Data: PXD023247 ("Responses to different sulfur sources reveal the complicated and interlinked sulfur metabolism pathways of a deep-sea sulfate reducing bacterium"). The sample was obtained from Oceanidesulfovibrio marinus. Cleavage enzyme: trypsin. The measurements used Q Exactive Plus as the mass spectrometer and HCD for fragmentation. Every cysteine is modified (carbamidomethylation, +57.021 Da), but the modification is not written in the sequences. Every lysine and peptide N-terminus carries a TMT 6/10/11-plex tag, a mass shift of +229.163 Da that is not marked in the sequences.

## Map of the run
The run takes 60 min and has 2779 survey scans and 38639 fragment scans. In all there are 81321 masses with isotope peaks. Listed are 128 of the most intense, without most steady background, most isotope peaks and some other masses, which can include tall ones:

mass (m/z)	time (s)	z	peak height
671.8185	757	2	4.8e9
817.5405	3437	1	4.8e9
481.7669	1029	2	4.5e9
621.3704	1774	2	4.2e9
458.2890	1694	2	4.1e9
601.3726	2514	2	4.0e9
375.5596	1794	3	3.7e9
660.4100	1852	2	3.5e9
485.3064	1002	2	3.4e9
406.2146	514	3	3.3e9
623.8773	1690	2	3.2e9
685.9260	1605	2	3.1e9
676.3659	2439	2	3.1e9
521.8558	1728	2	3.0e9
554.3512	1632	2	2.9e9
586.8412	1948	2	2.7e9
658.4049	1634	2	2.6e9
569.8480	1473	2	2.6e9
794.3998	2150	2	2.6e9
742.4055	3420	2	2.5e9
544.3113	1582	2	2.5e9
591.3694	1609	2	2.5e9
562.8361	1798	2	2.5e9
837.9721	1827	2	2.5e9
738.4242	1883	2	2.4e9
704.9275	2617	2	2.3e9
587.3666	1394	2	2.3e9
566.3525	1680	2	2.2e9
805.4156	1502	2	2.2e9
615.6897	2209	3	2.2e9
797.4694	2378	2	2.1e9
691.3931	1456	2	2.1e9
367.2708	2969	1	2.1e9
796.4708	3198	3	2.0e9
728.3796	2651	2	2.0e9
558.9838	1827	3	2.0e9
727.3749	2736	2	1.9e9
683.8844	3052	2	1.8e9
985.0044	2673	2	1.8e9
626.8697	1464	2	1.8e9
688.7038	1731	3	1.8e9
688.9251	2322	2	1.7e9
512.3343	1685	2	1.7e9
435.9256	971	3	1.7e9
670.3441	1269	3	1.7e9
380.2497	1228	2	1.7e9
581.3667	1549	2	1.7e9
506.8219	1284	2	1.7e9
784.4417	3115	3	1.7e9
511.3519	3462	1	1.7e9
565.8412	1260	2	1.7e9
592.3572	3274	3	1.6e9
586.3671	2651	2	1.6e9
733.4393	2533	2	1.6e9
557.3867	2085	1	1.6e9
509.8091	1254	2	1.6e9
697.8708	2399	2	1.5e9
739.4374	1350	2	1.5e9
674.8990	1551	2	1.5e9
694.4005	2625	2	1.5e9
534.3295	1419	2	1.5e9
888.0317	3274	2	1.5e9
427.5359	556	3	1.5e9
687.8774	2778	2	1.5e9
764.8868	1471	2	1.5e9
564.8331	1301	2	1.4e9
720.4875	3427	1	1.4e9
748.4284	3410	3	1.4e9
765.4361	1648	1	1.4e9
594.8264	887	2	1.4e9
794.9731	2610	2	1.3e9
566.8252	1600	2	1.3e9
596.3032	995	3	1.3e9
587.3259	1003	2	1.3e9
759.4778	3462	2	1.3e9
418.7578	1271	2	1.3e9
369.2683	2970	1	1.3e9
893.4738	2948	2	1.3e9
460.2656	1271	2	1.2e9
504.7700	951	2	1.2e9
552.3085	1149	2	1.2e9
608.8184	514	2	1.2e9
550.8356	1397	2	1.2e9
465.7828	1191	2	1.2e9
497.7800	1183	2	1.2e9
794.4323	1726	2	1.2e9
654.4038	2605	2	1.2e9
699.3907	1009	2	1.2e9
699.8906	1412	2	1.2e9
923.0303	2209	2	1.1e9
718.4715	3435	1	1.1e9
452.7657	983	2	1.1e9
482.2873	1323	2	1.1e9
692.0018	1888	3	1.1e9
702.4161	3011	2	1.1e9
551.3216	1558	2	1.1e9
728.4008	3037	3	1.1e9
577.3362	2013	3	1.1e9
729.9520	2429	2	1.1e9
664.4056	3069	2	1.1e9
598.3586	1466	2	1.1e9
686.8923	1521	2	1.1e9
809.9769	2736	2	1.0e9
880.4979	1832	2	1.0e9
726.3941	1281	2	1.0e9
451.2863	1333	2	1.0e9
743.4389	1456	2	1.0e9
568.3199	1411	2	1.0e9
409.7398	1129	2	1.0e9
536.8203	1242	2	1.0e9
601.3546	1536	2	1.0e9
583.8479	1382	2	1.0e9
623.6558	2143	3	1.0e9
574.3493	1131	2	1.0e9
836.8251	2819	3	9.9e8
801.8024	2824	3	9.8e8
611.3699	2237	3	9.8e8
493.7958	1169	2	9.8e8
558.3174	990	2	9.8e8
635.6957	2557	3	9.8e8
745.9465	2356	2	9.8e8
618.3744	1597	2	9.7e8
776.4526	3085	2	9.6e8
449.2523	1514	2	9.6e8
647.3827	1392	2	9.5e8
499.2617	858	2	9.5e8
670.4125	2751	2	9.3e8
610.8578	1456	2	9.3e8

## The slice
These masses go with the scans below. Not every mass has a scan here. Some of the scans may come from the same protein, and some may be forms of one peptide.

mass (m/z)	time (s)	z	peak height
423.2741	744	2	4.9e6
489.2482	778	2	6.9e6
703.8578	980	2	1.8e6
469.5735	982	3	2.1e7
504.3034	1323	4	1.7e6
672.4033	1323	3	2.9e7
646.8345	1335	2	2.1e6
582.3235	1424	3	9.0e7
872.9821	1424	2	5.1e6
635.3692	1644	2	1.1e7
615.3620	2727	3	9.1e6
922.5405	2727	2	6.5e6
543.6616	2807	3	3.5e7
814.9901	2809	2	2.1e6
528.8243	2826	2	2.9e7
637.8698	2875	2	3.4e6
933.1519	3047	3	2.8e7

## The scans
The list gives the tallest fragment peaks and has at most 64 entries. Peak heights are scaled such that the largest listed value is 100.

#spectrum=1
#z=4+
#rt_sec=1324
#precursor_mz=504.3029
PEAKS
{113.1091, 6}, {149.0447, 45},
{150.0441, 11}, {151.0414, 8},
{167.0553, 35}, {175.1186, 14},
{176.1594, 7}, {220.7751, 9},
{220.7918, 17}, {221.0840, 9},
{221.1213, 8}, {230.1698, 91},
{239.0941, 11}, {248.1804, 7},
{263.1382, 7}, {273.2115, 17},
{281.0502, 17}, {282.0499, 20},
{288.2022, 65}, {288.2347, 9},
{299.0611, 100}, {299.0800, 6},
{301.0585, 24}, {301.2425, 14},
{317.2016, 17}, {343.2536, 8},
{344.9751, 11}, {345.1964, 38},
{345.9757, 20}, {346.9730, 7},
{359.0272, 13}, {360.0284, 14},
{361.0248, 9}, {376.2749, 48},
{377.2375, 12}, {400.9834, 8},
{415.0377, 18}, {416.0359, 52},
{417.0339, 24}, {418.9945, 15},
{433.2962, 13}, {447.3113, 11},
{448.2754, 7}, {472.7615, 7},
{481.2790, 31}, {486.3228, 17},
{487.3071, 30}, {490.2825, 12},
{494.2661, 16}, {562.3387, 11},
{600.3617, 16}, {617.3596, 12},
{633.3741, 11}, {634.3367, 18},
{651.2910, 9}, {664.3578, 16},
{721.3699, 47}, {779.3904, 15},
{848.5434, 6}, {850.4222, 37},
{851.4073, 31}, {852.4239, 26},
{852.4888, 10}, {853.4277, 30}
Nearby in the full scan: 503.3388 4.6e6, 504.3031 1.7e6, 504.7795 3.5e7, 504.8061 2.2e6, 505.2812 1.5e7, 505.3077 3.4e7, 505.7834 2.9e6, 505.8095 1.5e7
Labelled peaks:
mz,ion
376.2749,y1 +K
447.3113,y2 +A
600.3617,b7++
230.1698,intact tag
Sequence: QAANDLKPAAEAK [0.55]
Protein: SPOR domain-containing protein (DQK91_08270, A0A6P1ZHC5), if the peptide is right

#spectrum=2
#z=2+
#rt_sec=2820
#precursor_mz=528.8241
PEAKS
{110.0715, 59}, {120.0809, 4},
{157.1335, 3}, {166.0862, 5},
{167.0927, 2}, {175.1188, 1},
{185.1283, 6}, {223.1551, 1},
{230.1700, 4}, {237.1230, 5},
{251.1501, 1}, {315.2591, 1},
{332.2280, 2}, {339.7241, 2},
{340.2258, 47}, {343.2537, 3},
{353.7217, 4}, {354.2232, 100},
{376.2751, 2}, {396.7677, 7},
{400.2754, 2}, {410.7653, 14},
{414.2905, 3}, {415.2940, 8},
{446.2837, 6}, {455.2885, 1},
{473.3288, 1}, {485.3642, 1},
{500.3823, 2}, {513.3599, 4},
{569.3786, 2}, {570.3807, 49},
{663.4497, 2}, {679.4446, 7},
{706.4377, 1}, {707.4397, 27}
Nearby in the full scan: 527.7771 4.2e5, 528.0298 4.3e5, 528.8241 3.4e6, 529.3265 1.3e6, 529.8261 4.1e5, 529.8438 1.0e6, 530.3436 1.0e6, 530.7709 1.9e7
Labelled peaks:
mz,ion
166.0862,y1 +F
237.1230,y2 +A
343.2537,b1 +I
400.2754,b2 +G
513.3599,b3 +L
570.3807,b4 +G
707.4397,b5 +H
354.2232,b5++
410.7653,b6++ +I
446.2837,b7++ +A
315.2591,a1
485.3642,a3
679.4446,a5
157.1335,int. IA-CO
185.1283,int. IA
223.1551,int. HI-CO
251.1501,int. HI
110.0715,immonium H
120.0809,immonium F
230.1700,intact tag
Sequence: IGLGHIAF [0.99]
Protein: VOC family protein (E8L03_13295, A0ABX6NJM4)

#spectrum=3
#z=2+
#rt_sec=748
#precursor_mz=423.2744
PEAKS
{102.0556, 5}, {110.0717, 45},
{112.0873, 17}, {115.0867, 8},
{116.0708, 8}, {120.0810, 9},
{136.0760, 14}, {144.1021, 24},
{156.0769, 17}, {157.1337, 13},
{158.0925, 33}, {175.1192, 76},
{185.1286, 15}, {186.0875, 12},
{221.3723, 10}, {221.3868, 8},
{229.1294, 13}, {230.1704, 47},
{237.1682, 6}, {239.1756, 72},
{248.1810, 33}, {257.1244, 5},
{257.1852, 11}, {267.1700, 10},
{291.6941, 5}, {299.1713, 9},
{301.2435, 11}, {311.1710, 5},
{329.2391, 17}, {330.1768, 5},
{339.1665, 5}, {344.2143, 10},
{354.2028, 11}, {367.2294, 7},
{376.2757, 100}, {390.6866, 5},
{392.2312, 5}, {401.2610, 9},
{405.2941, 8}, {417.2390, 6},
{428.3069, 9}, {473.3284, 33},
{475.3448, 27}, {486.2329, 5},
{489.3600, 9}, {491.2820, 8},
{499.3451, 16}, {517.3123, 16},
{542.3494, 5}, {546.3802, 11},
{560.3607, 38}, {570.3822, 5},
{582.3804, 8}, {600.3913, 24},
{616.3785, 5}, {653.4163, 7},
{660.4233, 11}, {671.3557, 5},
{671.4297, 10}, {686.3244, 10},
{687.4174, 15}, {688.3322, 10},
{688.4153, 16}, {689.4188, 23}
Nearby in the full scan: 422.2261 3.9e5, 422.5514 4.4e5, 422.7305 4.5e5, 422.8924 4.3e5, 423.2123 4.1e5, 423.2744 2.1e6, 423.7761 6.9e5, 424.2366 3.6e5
Labelled peaks: no ion series assigned
Sequence: none found

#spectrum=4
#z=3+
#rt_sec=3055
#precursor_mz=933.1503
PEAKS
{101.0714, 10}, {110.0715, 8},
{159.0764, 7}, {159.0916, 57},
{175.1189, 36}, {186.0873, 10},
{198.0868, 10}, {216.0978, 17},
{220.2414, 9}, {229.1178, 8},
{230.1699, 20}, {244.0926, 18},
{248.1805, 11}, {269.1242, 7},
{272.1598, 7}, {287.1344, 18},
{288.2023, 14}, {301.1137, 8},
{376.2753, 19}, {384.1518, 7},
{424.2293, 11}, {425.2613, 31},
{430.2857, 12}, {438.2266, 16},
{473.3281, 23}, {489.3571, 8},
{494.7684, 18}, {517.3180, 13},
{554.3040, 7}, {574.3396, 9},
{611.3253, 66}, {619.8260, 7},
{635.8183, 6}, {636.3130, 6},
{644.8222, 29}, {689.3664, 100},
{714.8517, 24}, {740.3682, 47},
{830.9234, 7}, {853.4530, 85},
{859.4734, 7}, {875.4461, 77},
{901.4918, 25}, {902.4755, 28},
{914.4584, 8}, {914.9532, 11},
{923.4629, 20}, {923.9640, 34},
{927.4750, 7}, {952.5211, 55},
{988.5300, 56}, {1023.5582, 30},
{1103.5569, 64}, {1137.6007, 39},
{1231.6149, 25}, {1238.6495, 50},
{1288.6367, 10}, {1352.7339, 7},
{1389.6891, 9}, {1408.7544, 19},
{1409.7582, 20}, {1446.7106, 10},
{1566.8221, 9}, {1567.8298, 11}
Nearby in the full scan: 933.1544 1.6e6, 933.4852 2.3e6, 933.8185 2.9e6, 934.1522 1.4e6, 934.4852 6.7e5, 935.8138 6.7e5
Labelled peaks:
mz,ion
175.1189,y1 +R
288.2023,y2 +L
425.2613,y3 +H
554.3040,y4 +E
611.3253,y5 +G
740.3682,y6 +E
853.4530,y7 +L
952.5211,y8 +V
1023.5582,y9 +A
1137.6007,y10 +N
1238.6495,y11 +T
619.8260,y11++
1408.7544,y13 +GL
1566.8221,y15 +GT
430.2857,b2 +SL
517.3180,b3 +S
574.3396,b4 +G
689.3664,b5 +D
875.4461,b6 +W
988.5300,b7 +L
1103.5569,b8 +D
1231.6149,b9 +Q
1288.6367,b10 +G
1389.6891,b11 +T
1446.7106,b12 +G
927.4750,parent-NH3+++
159.0764,int. GT
186.0873,int. QG
198.0868,int. TN-H2O
216.0978,int. TN
229.1178,int. LD
244.0926,int. DQ
269.1242,int. QGT-H2O
272.1598,int. TGL
287.1344,int. QGT
301.1137,int. DQG
101.0714,immonium Q
110.0715,immonium H
159.0916,immonium W
230.1699,intact tag
1409.7582,y13 M+1
1567.8298,y15 M+1
Sequence: SLSGDWLDQGTGLTNAVLEGEHLR [0.99]
Protein: VOC family protein (E8L03_13295, A0ABX6NJM4)

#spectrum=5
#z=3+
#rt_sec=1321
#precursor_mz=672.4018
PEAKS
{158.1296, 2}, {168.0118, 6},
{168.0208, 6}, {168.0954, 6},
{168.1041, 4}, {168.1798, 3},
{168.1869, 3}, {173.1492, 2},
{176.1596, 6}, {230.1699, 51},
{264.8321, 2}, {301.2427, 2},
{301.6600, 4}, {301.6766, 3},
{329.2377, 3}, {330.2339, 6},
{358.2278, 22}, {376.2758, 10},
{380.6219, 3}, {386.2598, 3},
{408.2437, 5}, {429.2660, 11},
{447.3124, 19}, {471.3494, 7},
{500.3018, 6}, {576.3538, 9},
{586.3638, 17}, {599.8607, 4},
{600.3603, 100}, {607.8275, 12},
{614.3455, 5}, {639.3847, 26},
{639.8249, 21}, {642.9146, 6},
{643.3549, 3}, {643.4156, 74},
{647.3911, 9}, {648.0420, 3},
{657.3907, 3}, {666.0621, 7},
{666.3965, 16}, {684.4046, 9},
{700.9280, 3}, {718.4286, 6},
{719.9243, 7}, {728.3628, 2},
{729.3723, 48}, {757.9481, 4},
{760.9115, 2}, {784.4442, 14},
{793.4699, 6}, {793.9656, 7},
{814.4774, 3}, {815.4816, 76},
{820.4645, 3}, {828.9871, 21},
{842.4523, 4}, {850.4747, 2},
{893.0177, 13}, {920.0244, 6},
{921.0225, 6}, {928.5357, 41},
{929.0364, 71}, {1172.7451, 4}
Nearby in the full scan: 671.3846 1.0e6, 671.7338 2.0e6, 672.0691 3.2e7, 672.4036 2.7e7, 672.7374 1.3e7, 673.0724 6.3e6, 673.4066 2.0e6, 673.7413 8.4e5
Labelled peaks:
mz,ion
376.2758,y1 +K
447.3124,y2 +A
576.3538,y3 +E
647.3911,y4 +A
718.4286,y5 +A
815.4816,y6 +P
408.2437,y6++
1172.7451,y7 +K
643.4156,y8++ +L
700.9280,y9++ +D
757.9481,y10++ +N
793.4699,y11++ +A
828.9871,y12++ +A
358.2278,b1 +Q
429.2660,b2 +A
500.3018,b3 +A
614.3455,b4 +N
729.3723,b5 +D
842.4523,b6 +L
600.3603,b7++ +K
684.4046,b9++ +PA
719.9243,b10++ +A
784.4442,b11++ +E
330.2339,a1
666.0621,parent-H2O+++
666.3965,parent-NH3+++
471.3494,int. LK
230.1699,intact tag
793.9656,y11++ M+1
Sequence: QAANDLKPAAEAK at M+1 [0.99]
Protein: SPOR domain-containing protein (DQK91_08270, A0A6P1ZHC5)

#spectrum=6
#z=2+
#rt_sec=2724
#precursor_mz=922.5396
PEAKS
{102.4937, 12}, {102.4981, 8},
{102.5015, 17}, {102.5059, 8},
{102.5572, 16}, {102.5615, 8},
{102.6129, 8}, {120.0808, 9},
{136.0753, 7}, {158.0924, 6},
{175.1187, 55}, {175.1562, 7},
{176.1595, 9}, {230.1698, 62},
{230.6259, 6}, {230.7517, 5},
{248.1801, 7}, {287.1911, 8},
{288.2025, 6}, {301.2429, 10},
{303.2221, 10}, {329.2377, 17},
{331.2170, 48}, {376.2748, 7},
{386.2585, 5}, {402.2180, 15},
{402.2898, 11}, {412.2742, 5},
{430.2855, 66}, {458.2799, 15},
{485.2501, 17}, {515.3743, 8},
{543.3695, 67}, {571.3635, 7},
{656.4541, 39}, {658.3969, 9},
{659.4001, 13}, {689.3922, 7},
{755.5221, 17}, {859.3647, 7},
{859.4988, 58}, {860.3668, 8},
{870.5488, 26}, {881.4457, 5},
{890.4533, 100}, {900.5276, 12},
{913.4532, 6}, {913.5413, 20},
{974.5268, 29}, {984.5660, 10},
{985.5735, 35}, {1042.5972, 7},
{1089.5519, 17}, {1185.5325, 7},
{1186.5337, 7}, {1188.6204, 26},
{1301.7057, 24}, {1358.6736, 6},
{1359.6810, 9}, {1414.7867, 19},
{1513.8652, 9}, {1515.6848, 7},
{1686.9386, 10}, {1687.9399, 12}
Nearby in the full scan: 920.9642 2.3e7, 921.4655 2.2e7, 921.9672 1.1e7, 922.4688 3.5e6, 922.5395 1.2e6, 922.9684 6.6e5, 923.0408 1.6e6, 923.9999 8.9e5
Labelled peaks:
mz,ion
175.1187,y1 +R
288.2025,y2 +I
689.3922,y7
859.4988,y9 +GL
974.5268,y10 +D
1089.5519,y11 +D
1188.6204,y12 +V
1301.7057,y13 +I
1414.7867,y14 +I
1513.8652,y15 +V
331.2170,b1 +T
430.2855,b2 +V
543.3695,b3 +I
656.4541,b4 +I
755.5221,b5 +V
870.5488,b6 +D
985.5735,b7 +D
1042.5972,b8 +G
158.0924,y1-NH3
412.2742,b2-H2O
303.2221,a1
402.2898,a2
515.3743,a3
230.1698,intact tag
Sequence: TVIIVDDGLATGATIR [0.99]
Protein: Phosphoribosyltransferase (E8L03_08765, A0ABX6NEH8)

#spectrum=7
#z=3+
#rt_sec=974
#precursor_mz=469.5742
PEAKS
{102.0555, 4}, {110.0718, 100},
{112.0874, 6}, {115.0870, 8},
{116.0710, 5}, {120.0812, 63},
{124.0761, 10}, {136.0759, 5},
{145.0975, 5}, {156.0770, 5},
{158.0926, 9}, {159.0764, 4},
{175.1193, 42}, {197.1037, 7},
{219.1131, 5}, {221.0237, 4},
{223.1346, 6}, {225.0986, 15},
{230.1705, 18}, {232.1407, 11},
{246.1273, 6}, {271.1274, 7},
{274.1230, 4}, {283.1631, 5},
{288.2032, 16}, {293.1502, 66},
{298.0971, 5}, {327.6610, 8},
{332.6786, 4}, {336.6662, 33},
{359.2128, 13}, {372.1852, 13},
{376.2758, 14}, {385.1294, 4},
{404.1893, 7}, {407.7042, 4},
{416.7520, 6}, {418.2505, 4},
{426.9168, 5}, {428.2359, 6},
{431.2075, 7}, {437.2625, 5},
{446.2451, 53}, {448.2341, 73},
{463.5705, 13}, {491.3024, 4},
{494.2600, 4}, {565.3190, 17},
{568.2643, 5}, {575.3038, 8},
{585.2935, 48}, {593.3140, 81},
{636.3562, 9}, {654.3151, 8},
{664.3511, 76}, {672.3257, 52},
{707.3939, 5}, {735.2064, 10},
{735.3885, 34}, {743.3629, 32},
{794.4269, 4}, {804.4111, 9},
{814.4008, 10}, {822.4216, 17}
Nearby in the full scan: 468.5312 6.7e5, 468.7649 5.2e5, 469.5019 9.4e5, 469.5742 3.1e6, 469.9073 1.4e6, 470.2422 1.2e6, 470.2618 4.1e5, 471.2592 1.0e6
Labelled peaks:
mz,ion
175.1193,y1 +R
288.2032,y2 +L
448.2341,y3 +C
585.2935,y4 +H
293.1502,y4++
672.3257,y5 +S
336.6662,y5++
743.3629,y6 +A
372.1852,y6++
814.4008,y7 +A
407.7042,y7++
359.2128,b1 +E
446.2451,b2 +S
593.3140,b3 +F
664.3511,b4 +A
735.3885,b5 +A
822.4216,b6 +S
158.0926,y1-NH3
431.2075,y3-NH3
568.2643,y4-NH3
654.3151,y5-H2O
327.6610,y5-H2O++
428.2359,b2-H2O
575.3038,b3-H2O
804.4111,b6-H2O
418.2505,a2
565.3190,a3
636.3562,a4
707.3939,a5
794.4269,a6
463.5705,parent-H2O+++
159.0764,int. AS
197.1037,int. SH-CO
219.1131,int. FA
225.0986,int. SH
246.1273,int. CL-CO
274.1230,int. CL
298.0971,int. HC
385.1294,int. SHC
102.0555,immonium E
110.0718,immonium H
112.0874,immonium R-NH3
120.0812,immonium F
230.1705,intact tag
Sequence: ESFAASHCLR [0.99]
Protein: 6-carboxy-5,6,7,8-tetrahydropterin synthase (queD, A0ABX6NE14)

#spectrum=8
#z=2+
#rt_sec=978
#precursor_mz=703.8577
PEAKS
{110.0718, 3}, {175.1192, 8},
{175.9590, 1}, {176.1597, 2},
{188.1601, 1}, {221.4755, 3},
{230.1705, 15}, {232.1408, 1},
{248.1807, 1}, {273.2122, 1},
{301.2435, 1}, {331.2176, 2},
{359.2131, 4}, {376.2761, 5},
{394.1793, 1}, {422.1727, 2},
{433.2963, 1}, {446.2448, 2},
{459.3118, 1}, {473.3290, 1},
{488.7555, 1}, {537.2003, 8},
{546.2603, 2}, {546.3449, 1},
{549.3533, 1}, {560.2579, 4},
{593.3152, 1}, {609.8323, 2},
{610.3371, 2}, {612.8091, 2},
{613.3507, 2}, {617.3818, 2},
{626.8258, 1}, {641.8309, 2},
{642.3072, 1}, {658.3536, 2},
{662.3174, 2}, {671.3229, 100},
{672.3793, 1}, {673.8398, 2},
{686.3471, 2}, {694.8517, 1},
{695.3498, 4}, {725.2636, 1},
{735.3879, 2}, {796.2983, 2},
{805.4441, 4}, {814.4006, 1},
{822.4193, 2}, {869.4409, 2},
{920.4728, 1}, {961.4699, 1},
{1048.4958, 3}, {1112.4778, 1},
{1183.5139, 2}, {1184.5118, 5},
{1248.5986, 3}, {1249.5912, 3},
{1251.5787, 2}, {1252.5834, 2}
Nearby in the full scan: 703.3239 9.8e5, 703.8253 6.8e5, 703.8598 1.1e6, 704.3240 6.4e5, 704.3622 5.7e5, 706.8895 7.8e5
The same neutral mass as scan 7, in a different charge state and at about the same time. Recurring here: scan 7's b1, b2, b3, b5, b6, y1 and y7.
Labelled peaks:
mz,ion
175.1192,y1 +R
814.4006,y7
961.4699,y8 +F
1048.4958,y9 +S
359.2131,b1 +E
446.2448,b2 +S
593.3152,b3 +F
735.3879,b5 +AA
822.4193,b6 +S
560.2579,b8++ +HC
331.2176,a1
694.8517,parent-H2O++
695.3498,parent-NH3++
110.0718,immonium H
230.1705,intact tag
Sequence: ESFAASHCLR [0.99]
Protein: 6-carboxy-5,6,7,8-tetrahydropterin synthase (queD, A0ABX6NE14)

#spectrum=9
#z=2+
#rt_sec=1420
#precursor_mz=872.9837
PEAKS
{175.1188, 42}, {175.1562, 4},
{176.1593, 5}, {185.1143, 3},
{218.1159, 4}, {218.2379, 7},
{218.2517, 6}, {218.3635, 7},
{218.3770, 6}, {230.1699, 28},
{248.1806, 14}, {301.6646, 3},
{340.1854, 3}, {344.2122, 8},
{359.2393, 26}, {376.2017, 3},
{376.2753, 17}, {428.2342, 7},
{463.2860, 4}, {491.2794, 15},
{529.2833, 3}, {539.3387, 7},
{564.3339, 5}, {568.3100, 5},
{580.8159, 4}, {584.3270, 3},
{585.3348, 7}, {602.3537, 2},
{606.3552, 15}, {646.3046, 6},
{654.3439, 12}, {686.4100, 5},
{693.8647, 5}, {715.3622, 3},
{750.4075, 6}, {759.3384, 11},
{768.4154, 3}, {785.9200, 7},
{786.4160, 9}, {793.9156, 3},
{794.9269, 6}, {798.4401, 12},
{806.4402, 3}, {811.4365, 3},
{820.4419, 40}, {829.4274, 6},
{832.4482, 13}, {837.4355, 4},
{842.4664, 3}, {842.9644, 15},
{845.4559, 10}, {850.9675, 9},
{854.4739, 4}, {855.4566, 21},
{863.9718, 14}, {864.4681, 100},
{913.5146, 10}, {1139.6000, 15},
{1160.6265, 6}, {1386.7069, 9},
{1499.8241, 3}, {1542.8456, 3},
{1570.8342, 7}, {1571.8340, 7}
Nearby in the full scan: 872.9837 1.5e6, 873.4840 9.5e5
Labelled peaks:
mz,ion
175.1188,y1 +R
359.2393,y3 +LA
585.3348,y5 +PE
913.5146,y8 +QTV
1139.6000,y10 +PE
606.3552,b3 +GYR
832.4482,b5 +PE
1160.6265,b8 +QTV
580.8159,b8++
1386.7069,b10 +PE
693.8647,b10++
1499.8241,b11 +L
750.4075,b11++
1570.8342,b12 +A
785.9200,b12++
568.3100,y5-NH3
768.4154,y7-NH3
1542.8456,a12
863.9718,parent-H2O++
864.4681,parent-NH3++
340.1854,int. PEL
230.1699,intact tag
786.4160,b12++ M+1
1571.8340,b12 M+1
Sequence: GYRPEQTVPELAR [0.95]
Protein: SPOR domain-containing protein (DQK91_08270, A0A6P1ZHC5)

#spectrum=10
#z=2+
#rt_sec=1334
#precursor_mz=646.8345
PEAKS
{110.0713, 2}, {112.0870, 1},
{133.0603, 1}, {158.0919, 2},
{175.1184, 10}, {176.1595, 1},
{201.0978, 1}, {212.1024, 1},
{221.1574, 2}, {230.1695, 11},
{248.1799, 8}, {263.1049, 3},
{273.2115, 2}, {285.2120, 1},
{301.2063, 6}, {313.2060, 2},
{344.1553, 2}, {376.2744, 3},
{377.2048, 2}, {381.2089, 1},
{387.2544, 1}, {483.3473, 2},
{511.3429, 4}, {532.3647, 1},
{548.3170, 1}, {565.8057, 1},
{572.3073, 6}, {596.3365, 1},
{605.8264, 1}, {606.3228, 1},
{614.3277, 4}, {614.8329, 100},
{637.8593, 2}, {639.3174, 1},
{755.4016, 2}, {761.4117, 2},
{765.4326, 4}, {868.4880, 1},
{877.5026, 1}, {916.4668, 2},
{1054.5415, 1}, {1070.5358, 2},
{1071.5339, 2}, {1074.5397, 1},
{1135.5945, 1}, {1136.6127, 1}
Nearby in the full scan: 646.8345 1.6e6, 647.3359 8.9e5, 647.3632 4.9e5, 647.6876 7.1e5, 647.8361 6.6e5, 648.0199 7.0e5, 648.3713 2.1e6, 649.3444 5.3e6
Labelled peaks:
mz,ion
175.1184,y1 +R
916.4668,y8
377.2048,b1 +M(ox)
158.0919,y1-NH3
344.1553,y3-NH3
755.4016,b5-CH4SO
868.4880,b6-CH4SO
548.3170,a3
614.8329,parent-CH4SO++
112.0870,immonium R-NH3
230.1695,intact tag
Sequence: M(ox)QAGWIGER [0.30]
Protein: Amine oxidase (E8L03_18275, A0ABX6NM95), if the peptide is right

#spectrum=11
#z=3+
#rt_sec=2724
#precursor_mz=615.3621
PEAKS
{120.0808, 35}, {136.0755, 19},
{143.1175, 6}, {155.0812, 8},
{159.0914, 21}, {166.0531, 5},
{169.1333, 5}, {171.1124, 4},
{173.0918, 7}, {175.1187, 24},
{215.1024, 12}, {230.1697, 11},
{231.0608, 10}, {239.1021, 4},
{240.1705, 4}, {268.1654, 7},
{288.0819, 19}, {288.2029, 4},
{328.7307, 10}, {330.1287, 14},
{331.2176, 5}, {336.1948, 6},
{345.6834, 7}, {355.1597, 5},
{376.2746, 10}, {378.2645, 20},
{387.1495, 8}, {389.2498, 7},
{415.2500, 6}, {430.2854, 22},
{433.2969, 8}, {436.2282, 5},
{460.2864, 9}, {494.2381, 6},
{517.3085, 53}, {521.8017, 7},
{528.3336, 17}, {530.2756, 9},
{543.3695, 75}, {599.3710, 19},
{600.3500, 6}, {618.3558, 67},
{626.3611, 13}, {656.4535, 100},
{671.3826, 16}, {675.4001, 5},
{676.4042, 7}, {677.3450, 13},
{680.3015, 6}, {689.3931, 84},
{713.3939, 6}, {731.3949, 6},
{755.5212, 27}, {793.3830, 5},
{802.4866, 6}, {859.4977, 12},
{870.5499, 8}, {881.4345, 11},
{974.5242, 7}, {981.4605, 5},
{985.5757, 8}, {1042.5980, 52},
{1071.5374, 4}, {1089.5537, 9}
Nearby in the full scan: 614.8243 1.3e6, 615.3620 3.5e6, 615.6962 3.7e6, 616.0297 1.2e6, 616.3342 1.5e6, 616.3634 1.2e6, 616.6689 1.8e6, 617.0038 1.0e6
Same neutral mass as scan 6, at another charge and at about the same time. The peaks in common include that scan's b7, b8, y1, y2, y7, y9, y10 and y11.
Labelled peaks:
mz,ion
175.1187,y1 +R
288.2029,y2 +I
389.2498,y3 +T
460.2864,y4 +A
517.3085,y5 +G
618.3558,y6 +T
689.3931,y7 +A
859.4977,y9 +GL
974.5242,y10 +D
1089.5537,y11 +D
331.2176,b1 +T
430.2854,b2 +V
543.3695,b3 +I
656.4535,b4 +I
755.5212,b5 +V
870.5499,b6 +D
985.5757,b7 +D
1042.5980,b8 +G
600.3500,y6-H2O
671.3826,y7-H2O
336.1948,y7-H2O++
1071.5374,y11-H2O
143.1175,int. GL-CO
155.0812,int. AT-H2O
171.1124,int. GL
173.0918,int. AT
215.1024,int. VD
231.0608,int. DD
288.0819,int. DDG
330.1287,int. VDD
387.1495,int. VDDG
230.1697,intact tag
Sequence: TVIIVDDGLATGATIR [0.99]
Protein: Phosphoribosyltransferase (E8L03_08765, A0ABX6NEH8)

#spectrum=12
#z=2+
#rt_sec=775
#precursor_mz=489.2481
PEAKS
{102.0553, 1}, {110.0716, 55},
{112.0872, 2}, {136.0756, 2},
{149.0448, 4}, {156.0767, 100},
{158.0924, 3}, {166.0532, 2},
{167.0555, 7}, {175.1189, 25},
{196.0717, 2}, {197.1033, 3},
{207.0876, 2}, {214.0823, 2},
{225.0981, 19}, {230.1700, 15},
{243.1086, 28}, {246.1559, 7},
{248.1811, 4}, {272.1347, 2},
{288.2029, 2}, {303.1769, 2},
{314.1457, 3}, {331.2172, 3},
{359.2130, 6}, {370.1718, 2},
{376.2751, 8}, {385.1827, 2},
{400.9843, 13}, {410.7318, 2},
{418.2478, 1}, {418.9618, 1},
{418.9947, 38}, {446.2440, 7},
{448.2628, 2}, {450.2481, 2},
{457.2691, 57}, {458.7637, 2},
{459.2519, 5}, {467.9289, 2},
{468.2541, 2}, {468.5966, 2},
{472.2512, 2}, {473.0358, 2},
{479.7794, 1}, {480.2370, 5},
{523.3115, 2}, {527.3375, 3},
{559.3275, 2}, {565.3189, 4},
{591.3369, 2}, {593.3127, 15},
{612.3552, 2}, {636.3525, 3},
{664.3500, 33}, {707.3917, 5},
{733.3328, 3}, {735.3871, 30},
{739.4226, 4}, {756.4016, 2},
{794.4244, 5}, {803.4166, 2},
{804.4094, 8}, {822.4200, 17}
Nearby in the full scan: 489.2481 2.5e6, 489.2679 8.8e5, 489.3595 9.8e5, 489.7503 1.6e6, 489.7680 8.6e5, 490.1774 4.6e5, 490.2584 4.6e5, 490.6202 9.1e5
Compared with scan 7, this peptide measures about 429.22 Da lighter. Shared peaks include scan 7's b1, b2, b3, b4, b5 and b6. Shifted by that mass: that scan's y4 to 156.0767 (y1 here), y5 to 243.1086 (y2 here), y6 to 314.1457 (y3 here), y7 to 385.1827 (y4 here).
Labelled peaks:
mz,ion
156.0767,y1 +H
243.1086,y2 +S
314.1457,y3 +A
385.1827,y4 +A
359.2130,b1 +E
446.2440,b2 +S
593.3127,b3 +F
664.3500,b4 +A
735.3871,b5 +A
822.4200,b6 +S
225.0981,y2-H2O
804.4094,b6-H2O
331.2172,a1
418.2478,a2
565.3189,a3
636.3525,a4
707.3917,a5
794.4244,a6
102.0553,immonium E
110.0716,immonium H
230.1700,intact tag
Sequence: ESFAASH [0.98]
Protein: 6-carboxy-5,6,7,8-tetrahydropterin synthase (queD, A0ABX6NE14)

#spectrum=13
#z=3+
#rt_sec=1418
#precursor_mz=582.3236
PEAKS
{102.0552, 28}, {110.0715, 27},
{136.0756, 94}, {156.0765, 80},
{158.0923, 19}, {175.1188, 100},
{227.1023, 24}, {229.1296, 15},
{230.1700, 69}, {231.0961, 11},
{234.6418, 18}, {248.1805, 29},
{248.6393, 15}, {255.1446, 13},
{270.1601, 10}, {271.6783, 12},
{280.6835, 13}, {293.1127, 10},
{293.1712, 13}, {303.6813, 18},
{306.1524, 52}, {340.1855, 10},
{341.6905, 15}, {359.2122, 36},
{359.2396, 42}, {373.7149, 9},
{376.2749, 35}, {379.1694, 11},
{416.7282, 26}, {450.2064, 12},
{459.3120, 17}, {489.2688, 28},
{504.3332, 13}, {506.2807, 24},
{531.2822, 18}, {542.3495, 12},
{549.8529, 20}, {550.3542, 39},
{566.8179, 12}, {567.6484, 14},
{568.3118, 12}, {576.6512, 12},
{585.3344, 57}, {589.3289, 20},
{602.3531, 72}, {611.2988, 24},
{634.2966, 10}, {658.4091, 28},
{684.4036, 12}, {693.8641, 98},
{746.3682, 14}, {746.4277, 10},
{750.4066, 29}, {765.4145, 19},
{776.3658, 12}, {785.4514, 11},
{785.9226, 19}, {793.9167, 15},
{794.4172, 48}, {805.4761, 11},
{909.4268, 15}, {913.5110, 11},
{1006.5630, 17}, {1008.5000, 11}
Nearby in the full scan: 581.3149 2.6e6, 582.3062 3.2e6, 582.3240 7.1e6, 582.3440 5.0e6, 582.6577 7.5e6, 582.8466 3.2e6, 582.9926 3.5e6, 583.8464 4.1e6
The same neutral mass as scan 9, in a different charge state and at about the same time. Shared peaks include that scan's b10++, b11++, b12++, y1, y3, y5 and y8.
Labelled peaks:
mz,ion
175.1188,y1 +R
359.2396,y3 +LA
585.3344,y5 +PE
293.1712,y5++
684.4036,y6 +V
785.4514,y7 +T
913.5110,y8 +Q
303.6813,b3++ +GYR
416.7282,b5++ +PE
531.2822,b7++ +QT
693.8641,b10++ +VPE
750.4066,b11++ +L
785.9226,b12++ +A
158.0923,y1-NH3
229.1296,y2-NH3
568.3118,y5-NH3
589.3289,b3-NH3
576.6512,parent-NH3+++
340.1855,int. PEL
102.0552,immonium E
136.0756,immonium Y
230.1700,intact tag
Sequence: GYRPEQTVPELAR [0.99]
Protein: SPOR domain-containing protein (DQK91_08270, A0A6P1ZHC5)

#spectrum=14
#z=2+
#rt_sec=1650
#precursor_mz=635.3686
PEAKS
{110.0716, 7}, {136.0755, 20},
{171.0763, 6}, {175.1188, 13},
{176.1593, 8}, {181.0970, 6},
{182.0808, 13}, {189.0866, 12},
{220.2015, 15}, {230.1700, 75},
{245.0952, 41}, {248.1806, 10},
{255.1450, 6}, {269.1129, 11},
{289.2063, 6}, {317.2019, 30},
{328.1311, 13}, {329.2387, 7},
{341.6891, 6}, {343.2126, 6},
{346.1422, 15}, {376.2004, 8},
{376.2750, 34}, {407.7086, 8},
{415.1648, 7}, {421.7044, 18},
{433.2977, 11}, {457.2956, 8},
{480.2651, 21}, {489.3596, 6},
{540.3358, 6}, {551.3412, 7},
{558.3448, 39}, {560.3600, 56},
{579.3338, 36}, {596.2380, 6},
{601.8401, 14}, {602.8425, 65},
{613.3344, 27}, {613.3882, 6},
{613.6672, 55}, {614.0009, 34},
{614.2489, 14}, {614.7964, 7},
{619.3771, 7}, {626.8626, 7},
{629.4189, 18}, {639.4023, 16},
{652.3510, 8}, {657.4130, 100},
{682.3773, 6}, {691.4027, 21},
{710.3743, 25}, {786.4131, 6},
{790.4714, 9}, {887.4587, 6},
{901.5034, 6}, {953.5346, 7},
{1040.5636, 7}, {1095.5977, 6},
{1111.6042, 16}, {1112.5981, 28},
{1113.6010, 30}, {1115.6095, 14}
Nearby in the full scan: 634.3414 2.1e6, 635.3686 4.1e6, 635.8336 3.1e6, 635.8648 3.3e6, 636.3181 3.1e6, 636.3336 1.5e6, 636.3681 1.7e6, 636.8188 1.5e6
Labelled peaks:
mz,ion
376.2750,y1 +K
560.3600,y3 +PS
691.4027,y4 +M
790.4714,y5 +V
953.5346,y6 +Y
317.2019,b1 +S
480.2651,b2 +Y
579.3338,b3 +V
710.3743,b4 +M
289.2063,a1
551.3412,a3
682.3773,a4
136.0755,immonium Y
230.1700,intact tag
Sequence: SYVMPSK [0.99]
Protein: SPOR domain-containing protein (DQK91_08270, A0A6P1ZHC5)

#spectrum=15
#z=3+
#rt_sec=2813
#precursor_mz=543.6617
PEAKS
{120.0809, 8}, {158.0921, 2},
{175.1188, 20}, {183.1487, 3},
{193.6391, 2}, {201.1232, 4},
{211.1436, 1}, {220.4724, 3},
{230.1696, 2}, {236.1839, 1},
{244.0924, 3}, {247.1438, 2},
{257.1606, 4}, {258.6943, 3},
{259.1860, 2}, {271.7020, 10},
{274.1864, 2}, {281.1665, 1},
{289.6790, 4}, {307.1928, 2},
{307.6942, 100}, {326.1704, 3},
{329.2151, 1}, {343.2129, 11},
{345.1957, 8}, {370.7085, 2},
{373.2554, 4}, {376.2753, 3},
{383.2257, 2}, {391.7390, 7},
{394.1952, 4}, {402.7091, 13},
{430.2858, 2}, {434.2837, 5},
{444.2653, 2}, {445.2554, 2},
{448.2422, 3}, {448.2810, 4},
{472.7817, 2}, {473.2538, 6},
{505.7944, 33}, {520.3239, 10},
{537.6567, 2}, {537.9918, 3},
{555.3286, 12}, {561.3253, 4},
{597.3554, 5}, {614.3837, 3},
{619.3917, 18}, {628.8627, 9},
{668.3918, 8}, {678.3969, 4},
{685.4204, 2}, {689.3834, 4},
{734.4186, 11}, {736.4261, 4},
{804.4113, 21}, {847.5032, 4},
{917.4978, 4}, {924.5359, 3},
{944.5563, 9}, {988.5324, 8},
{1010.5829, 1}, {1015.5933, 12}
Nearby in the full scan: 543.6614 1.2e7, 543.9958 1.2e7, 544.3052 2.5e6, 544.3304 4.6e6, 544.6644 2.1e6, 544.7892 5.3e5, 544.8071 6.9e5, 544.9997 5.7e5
Labelled peaks:
mz,ion
175.1188,y1 +R
274.1864,y2 +V
373.2554,y3 +V
520.3239,y4 +F
619.3917,y5 +V
734.4186,y6 +D
847.5032,y7 +L
944.5563,y8 +P
472.7817,y8++
1015.5933,y9 +A
193.6391,b1++ +R
614.3837,b3 +LD
307.6942,b3++
685.4204,b4 +A
343.2129,b4++
391.7390,b5++ +P
448.2810,b6++ +L
1010.5829,b7 +D
505.7944,b7++
555.3286,b8++ +V
628.8627,b9++ +F
678.3969,b10++ +V
158.0921,y1-NH3
257.1606,y2-NH3
597.3554,b3-NH3
668.3918,b4-NH3
383.2257,b5-NH3++
537.6567,parent-H2O+++
183.1487,int. PL-CO
211.1436,int. PL
247.1438,int. VF
326.1704,int. PLD
120.0809,immonium F
230.1696,intact tag
537.9918,parent-H2O+++ M+1
Sequence: RLDAPLDVFVVR [0.99]
Protein: Phosphoribosyltransferase (E8L03_08765, A0ABX6NEH8)

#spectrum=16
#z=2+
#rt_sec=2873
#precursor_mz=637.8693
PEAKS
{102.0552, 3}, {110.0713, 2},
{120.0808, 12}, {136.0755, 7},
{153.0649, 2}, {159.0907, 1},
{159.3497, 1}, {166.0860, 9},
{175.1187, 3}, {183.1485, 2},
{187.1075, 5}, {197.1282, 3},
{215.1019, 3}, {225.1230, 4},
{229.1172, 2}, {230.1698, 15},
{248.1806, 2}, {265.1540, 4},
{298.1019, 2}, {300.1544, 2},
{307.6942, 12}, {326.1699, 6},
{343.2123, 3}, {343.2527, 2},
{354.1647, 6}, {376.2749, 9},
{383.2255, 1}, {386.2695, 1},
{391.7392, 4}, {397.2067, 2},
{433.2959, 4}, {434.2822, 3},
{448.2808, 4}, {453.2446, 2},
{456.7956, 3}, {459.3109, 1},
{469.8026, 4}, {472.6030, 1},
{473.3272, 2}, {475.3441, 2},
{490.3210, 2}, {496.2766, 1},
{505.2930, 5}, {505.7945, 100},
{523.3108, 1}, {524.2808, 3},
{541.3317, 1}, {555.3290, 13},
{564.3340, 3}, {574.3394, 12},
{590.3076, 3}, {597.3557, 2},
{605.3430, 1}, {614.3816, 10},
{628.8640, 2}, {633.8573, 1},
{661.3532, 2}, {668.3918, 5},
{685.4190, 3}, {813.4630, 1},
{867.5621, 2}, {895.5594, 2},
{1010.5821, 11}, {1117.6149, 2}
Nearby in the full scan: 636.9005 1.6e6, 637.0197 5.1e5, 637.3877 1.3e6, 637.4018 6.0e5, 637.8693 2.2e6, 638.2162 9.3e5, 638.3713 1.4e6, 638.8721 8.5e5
Compared with scan 15, the neutral mass is about 354.24 Da lighter. The peaks in common include that scan's b3, b4, b4++, b5++, b6++, b7, b7++ and b8++. Moved by the same mass: that scan's y4 to 166.0860 (y1 here), y5 to 265.1540 (y2 here), y9 to 661.3532 (y6 here).
Labelled peaks:
mz,ion
166.0860,y1 +F
265.1540,y2 +V
661.3532,y6
386.2695,b1 +R
614.3816,b3 +LD
685.4190,b4 +A
343.2123,b4++
391.7392,b5++ +P
895.5594,b6 +L
448.2808,b6++
1010.5821,b7 +D
505.7945,b7++
555.3290,b8++ +V
597.3557,b3-NH3
668.3918,b4-NH3
383.2255,b5-NH3++
867.5621,a6
628.8640,parent-H2O++
187.1075,int. DV-CO
215.1019,int. DV
229.1172,int. LD
300.1544,int. LDA
326.1699,int. PLD
397.2067,int. LDAP
120.0808,immonium F
230.1698,intact tag
Sequence: RLDAPLDVF [0.99]
Protein: Phosphoribosyltransferase (E8L03_08765, A0ABX6NEH8)

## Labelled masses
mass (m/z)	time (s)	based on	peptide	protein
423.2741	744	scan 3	unknown	-
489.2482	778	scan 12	ESFAASH	queD
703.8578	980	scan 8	ESFAASHCLR	queD
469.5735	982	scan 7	ESFAASHCLR	queD
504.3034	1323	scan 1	QAANDLKPAAEAK (uncertain)	SPOR domain-containing protein (A0A6P1ZHC5), if the peptide is right
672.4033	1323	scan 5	QAANDLKPAAEAK at M+1	SPOR domain-containing protein (A0A6P1ZHC5)
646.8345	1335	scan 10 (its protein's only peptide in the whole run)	M(ox)QAGWIGER (only a guess)	Amine oxidase (A0ABX6NM95), if the peptide is right (rests on one peptide)
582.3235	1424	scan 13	GYRPEQTVPELAR	SPOR domain-containing protein (A0A6P1ZHC5)
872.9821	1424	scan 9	GYRPEQTVPELAR	SPOR domain-containing protein (A0A6P1ZHC5)
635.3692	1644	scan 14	SYVMPSK	SPOR domain-containing protein (A0A6P1ZHC5)
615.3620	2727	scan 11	TVIIVDDGLATGATIR	Phosphoribosyltransferase (A0ABX6NEH8)
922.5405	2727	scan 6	TVIIVDDGLATGATIR	Phosphoribosyltransferase (A0ABX6NEH8)
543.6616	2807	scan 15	RLDAPLDVFVVR	Phosphoribosyltransferase (A0ABX6NEH8)
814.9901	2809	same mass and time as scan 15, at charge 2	RLDAPLDVFVVR	Phosphoribosyltransferase (A0ABX6NEH8)
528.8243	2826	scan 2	IGLGHIAF	VOC family protein (A0ABX6NJM4)
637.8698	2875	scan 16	RLDAPLDVF	Phosphoribosyltransferase (A0ABX6NEH8)
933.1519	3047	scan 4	SLSGDWLDQGTGLTNAVLEGEHLR	VOC family protein (A0ABX6NJM4)

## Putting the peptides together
- Scans 2 and 4: 2 peptides of VOC family protein (E8L03_13295, A0ABX6NJM4). These scans cover residues 36-59 and 89-96 of its 149 residues.
- Scans 5, 9, 13 and 14: 3 peptides of SPOR domain-containing protein (DQK91_08270, A0A6P1ZHC5). These scans cover residues 52-64, 100-112 and 234-240 of its 283 residues. Scan 1 may belong here too.
- Scans 6, 11, 15 and 16: 3 peptides of Phosphoribosyltransferase (E8L03_08765, A0ABX6NEH8). These scans cover residues 45-56 and 125-140 of its 210 residues.
- Scans 7, 8 and 12: 2 peptides of 6-carboxy-5,6,7,8-tetrahydropterin synthase (queD, A0ABX6NE14). These scans cover residues 12-21 of its 127 residues.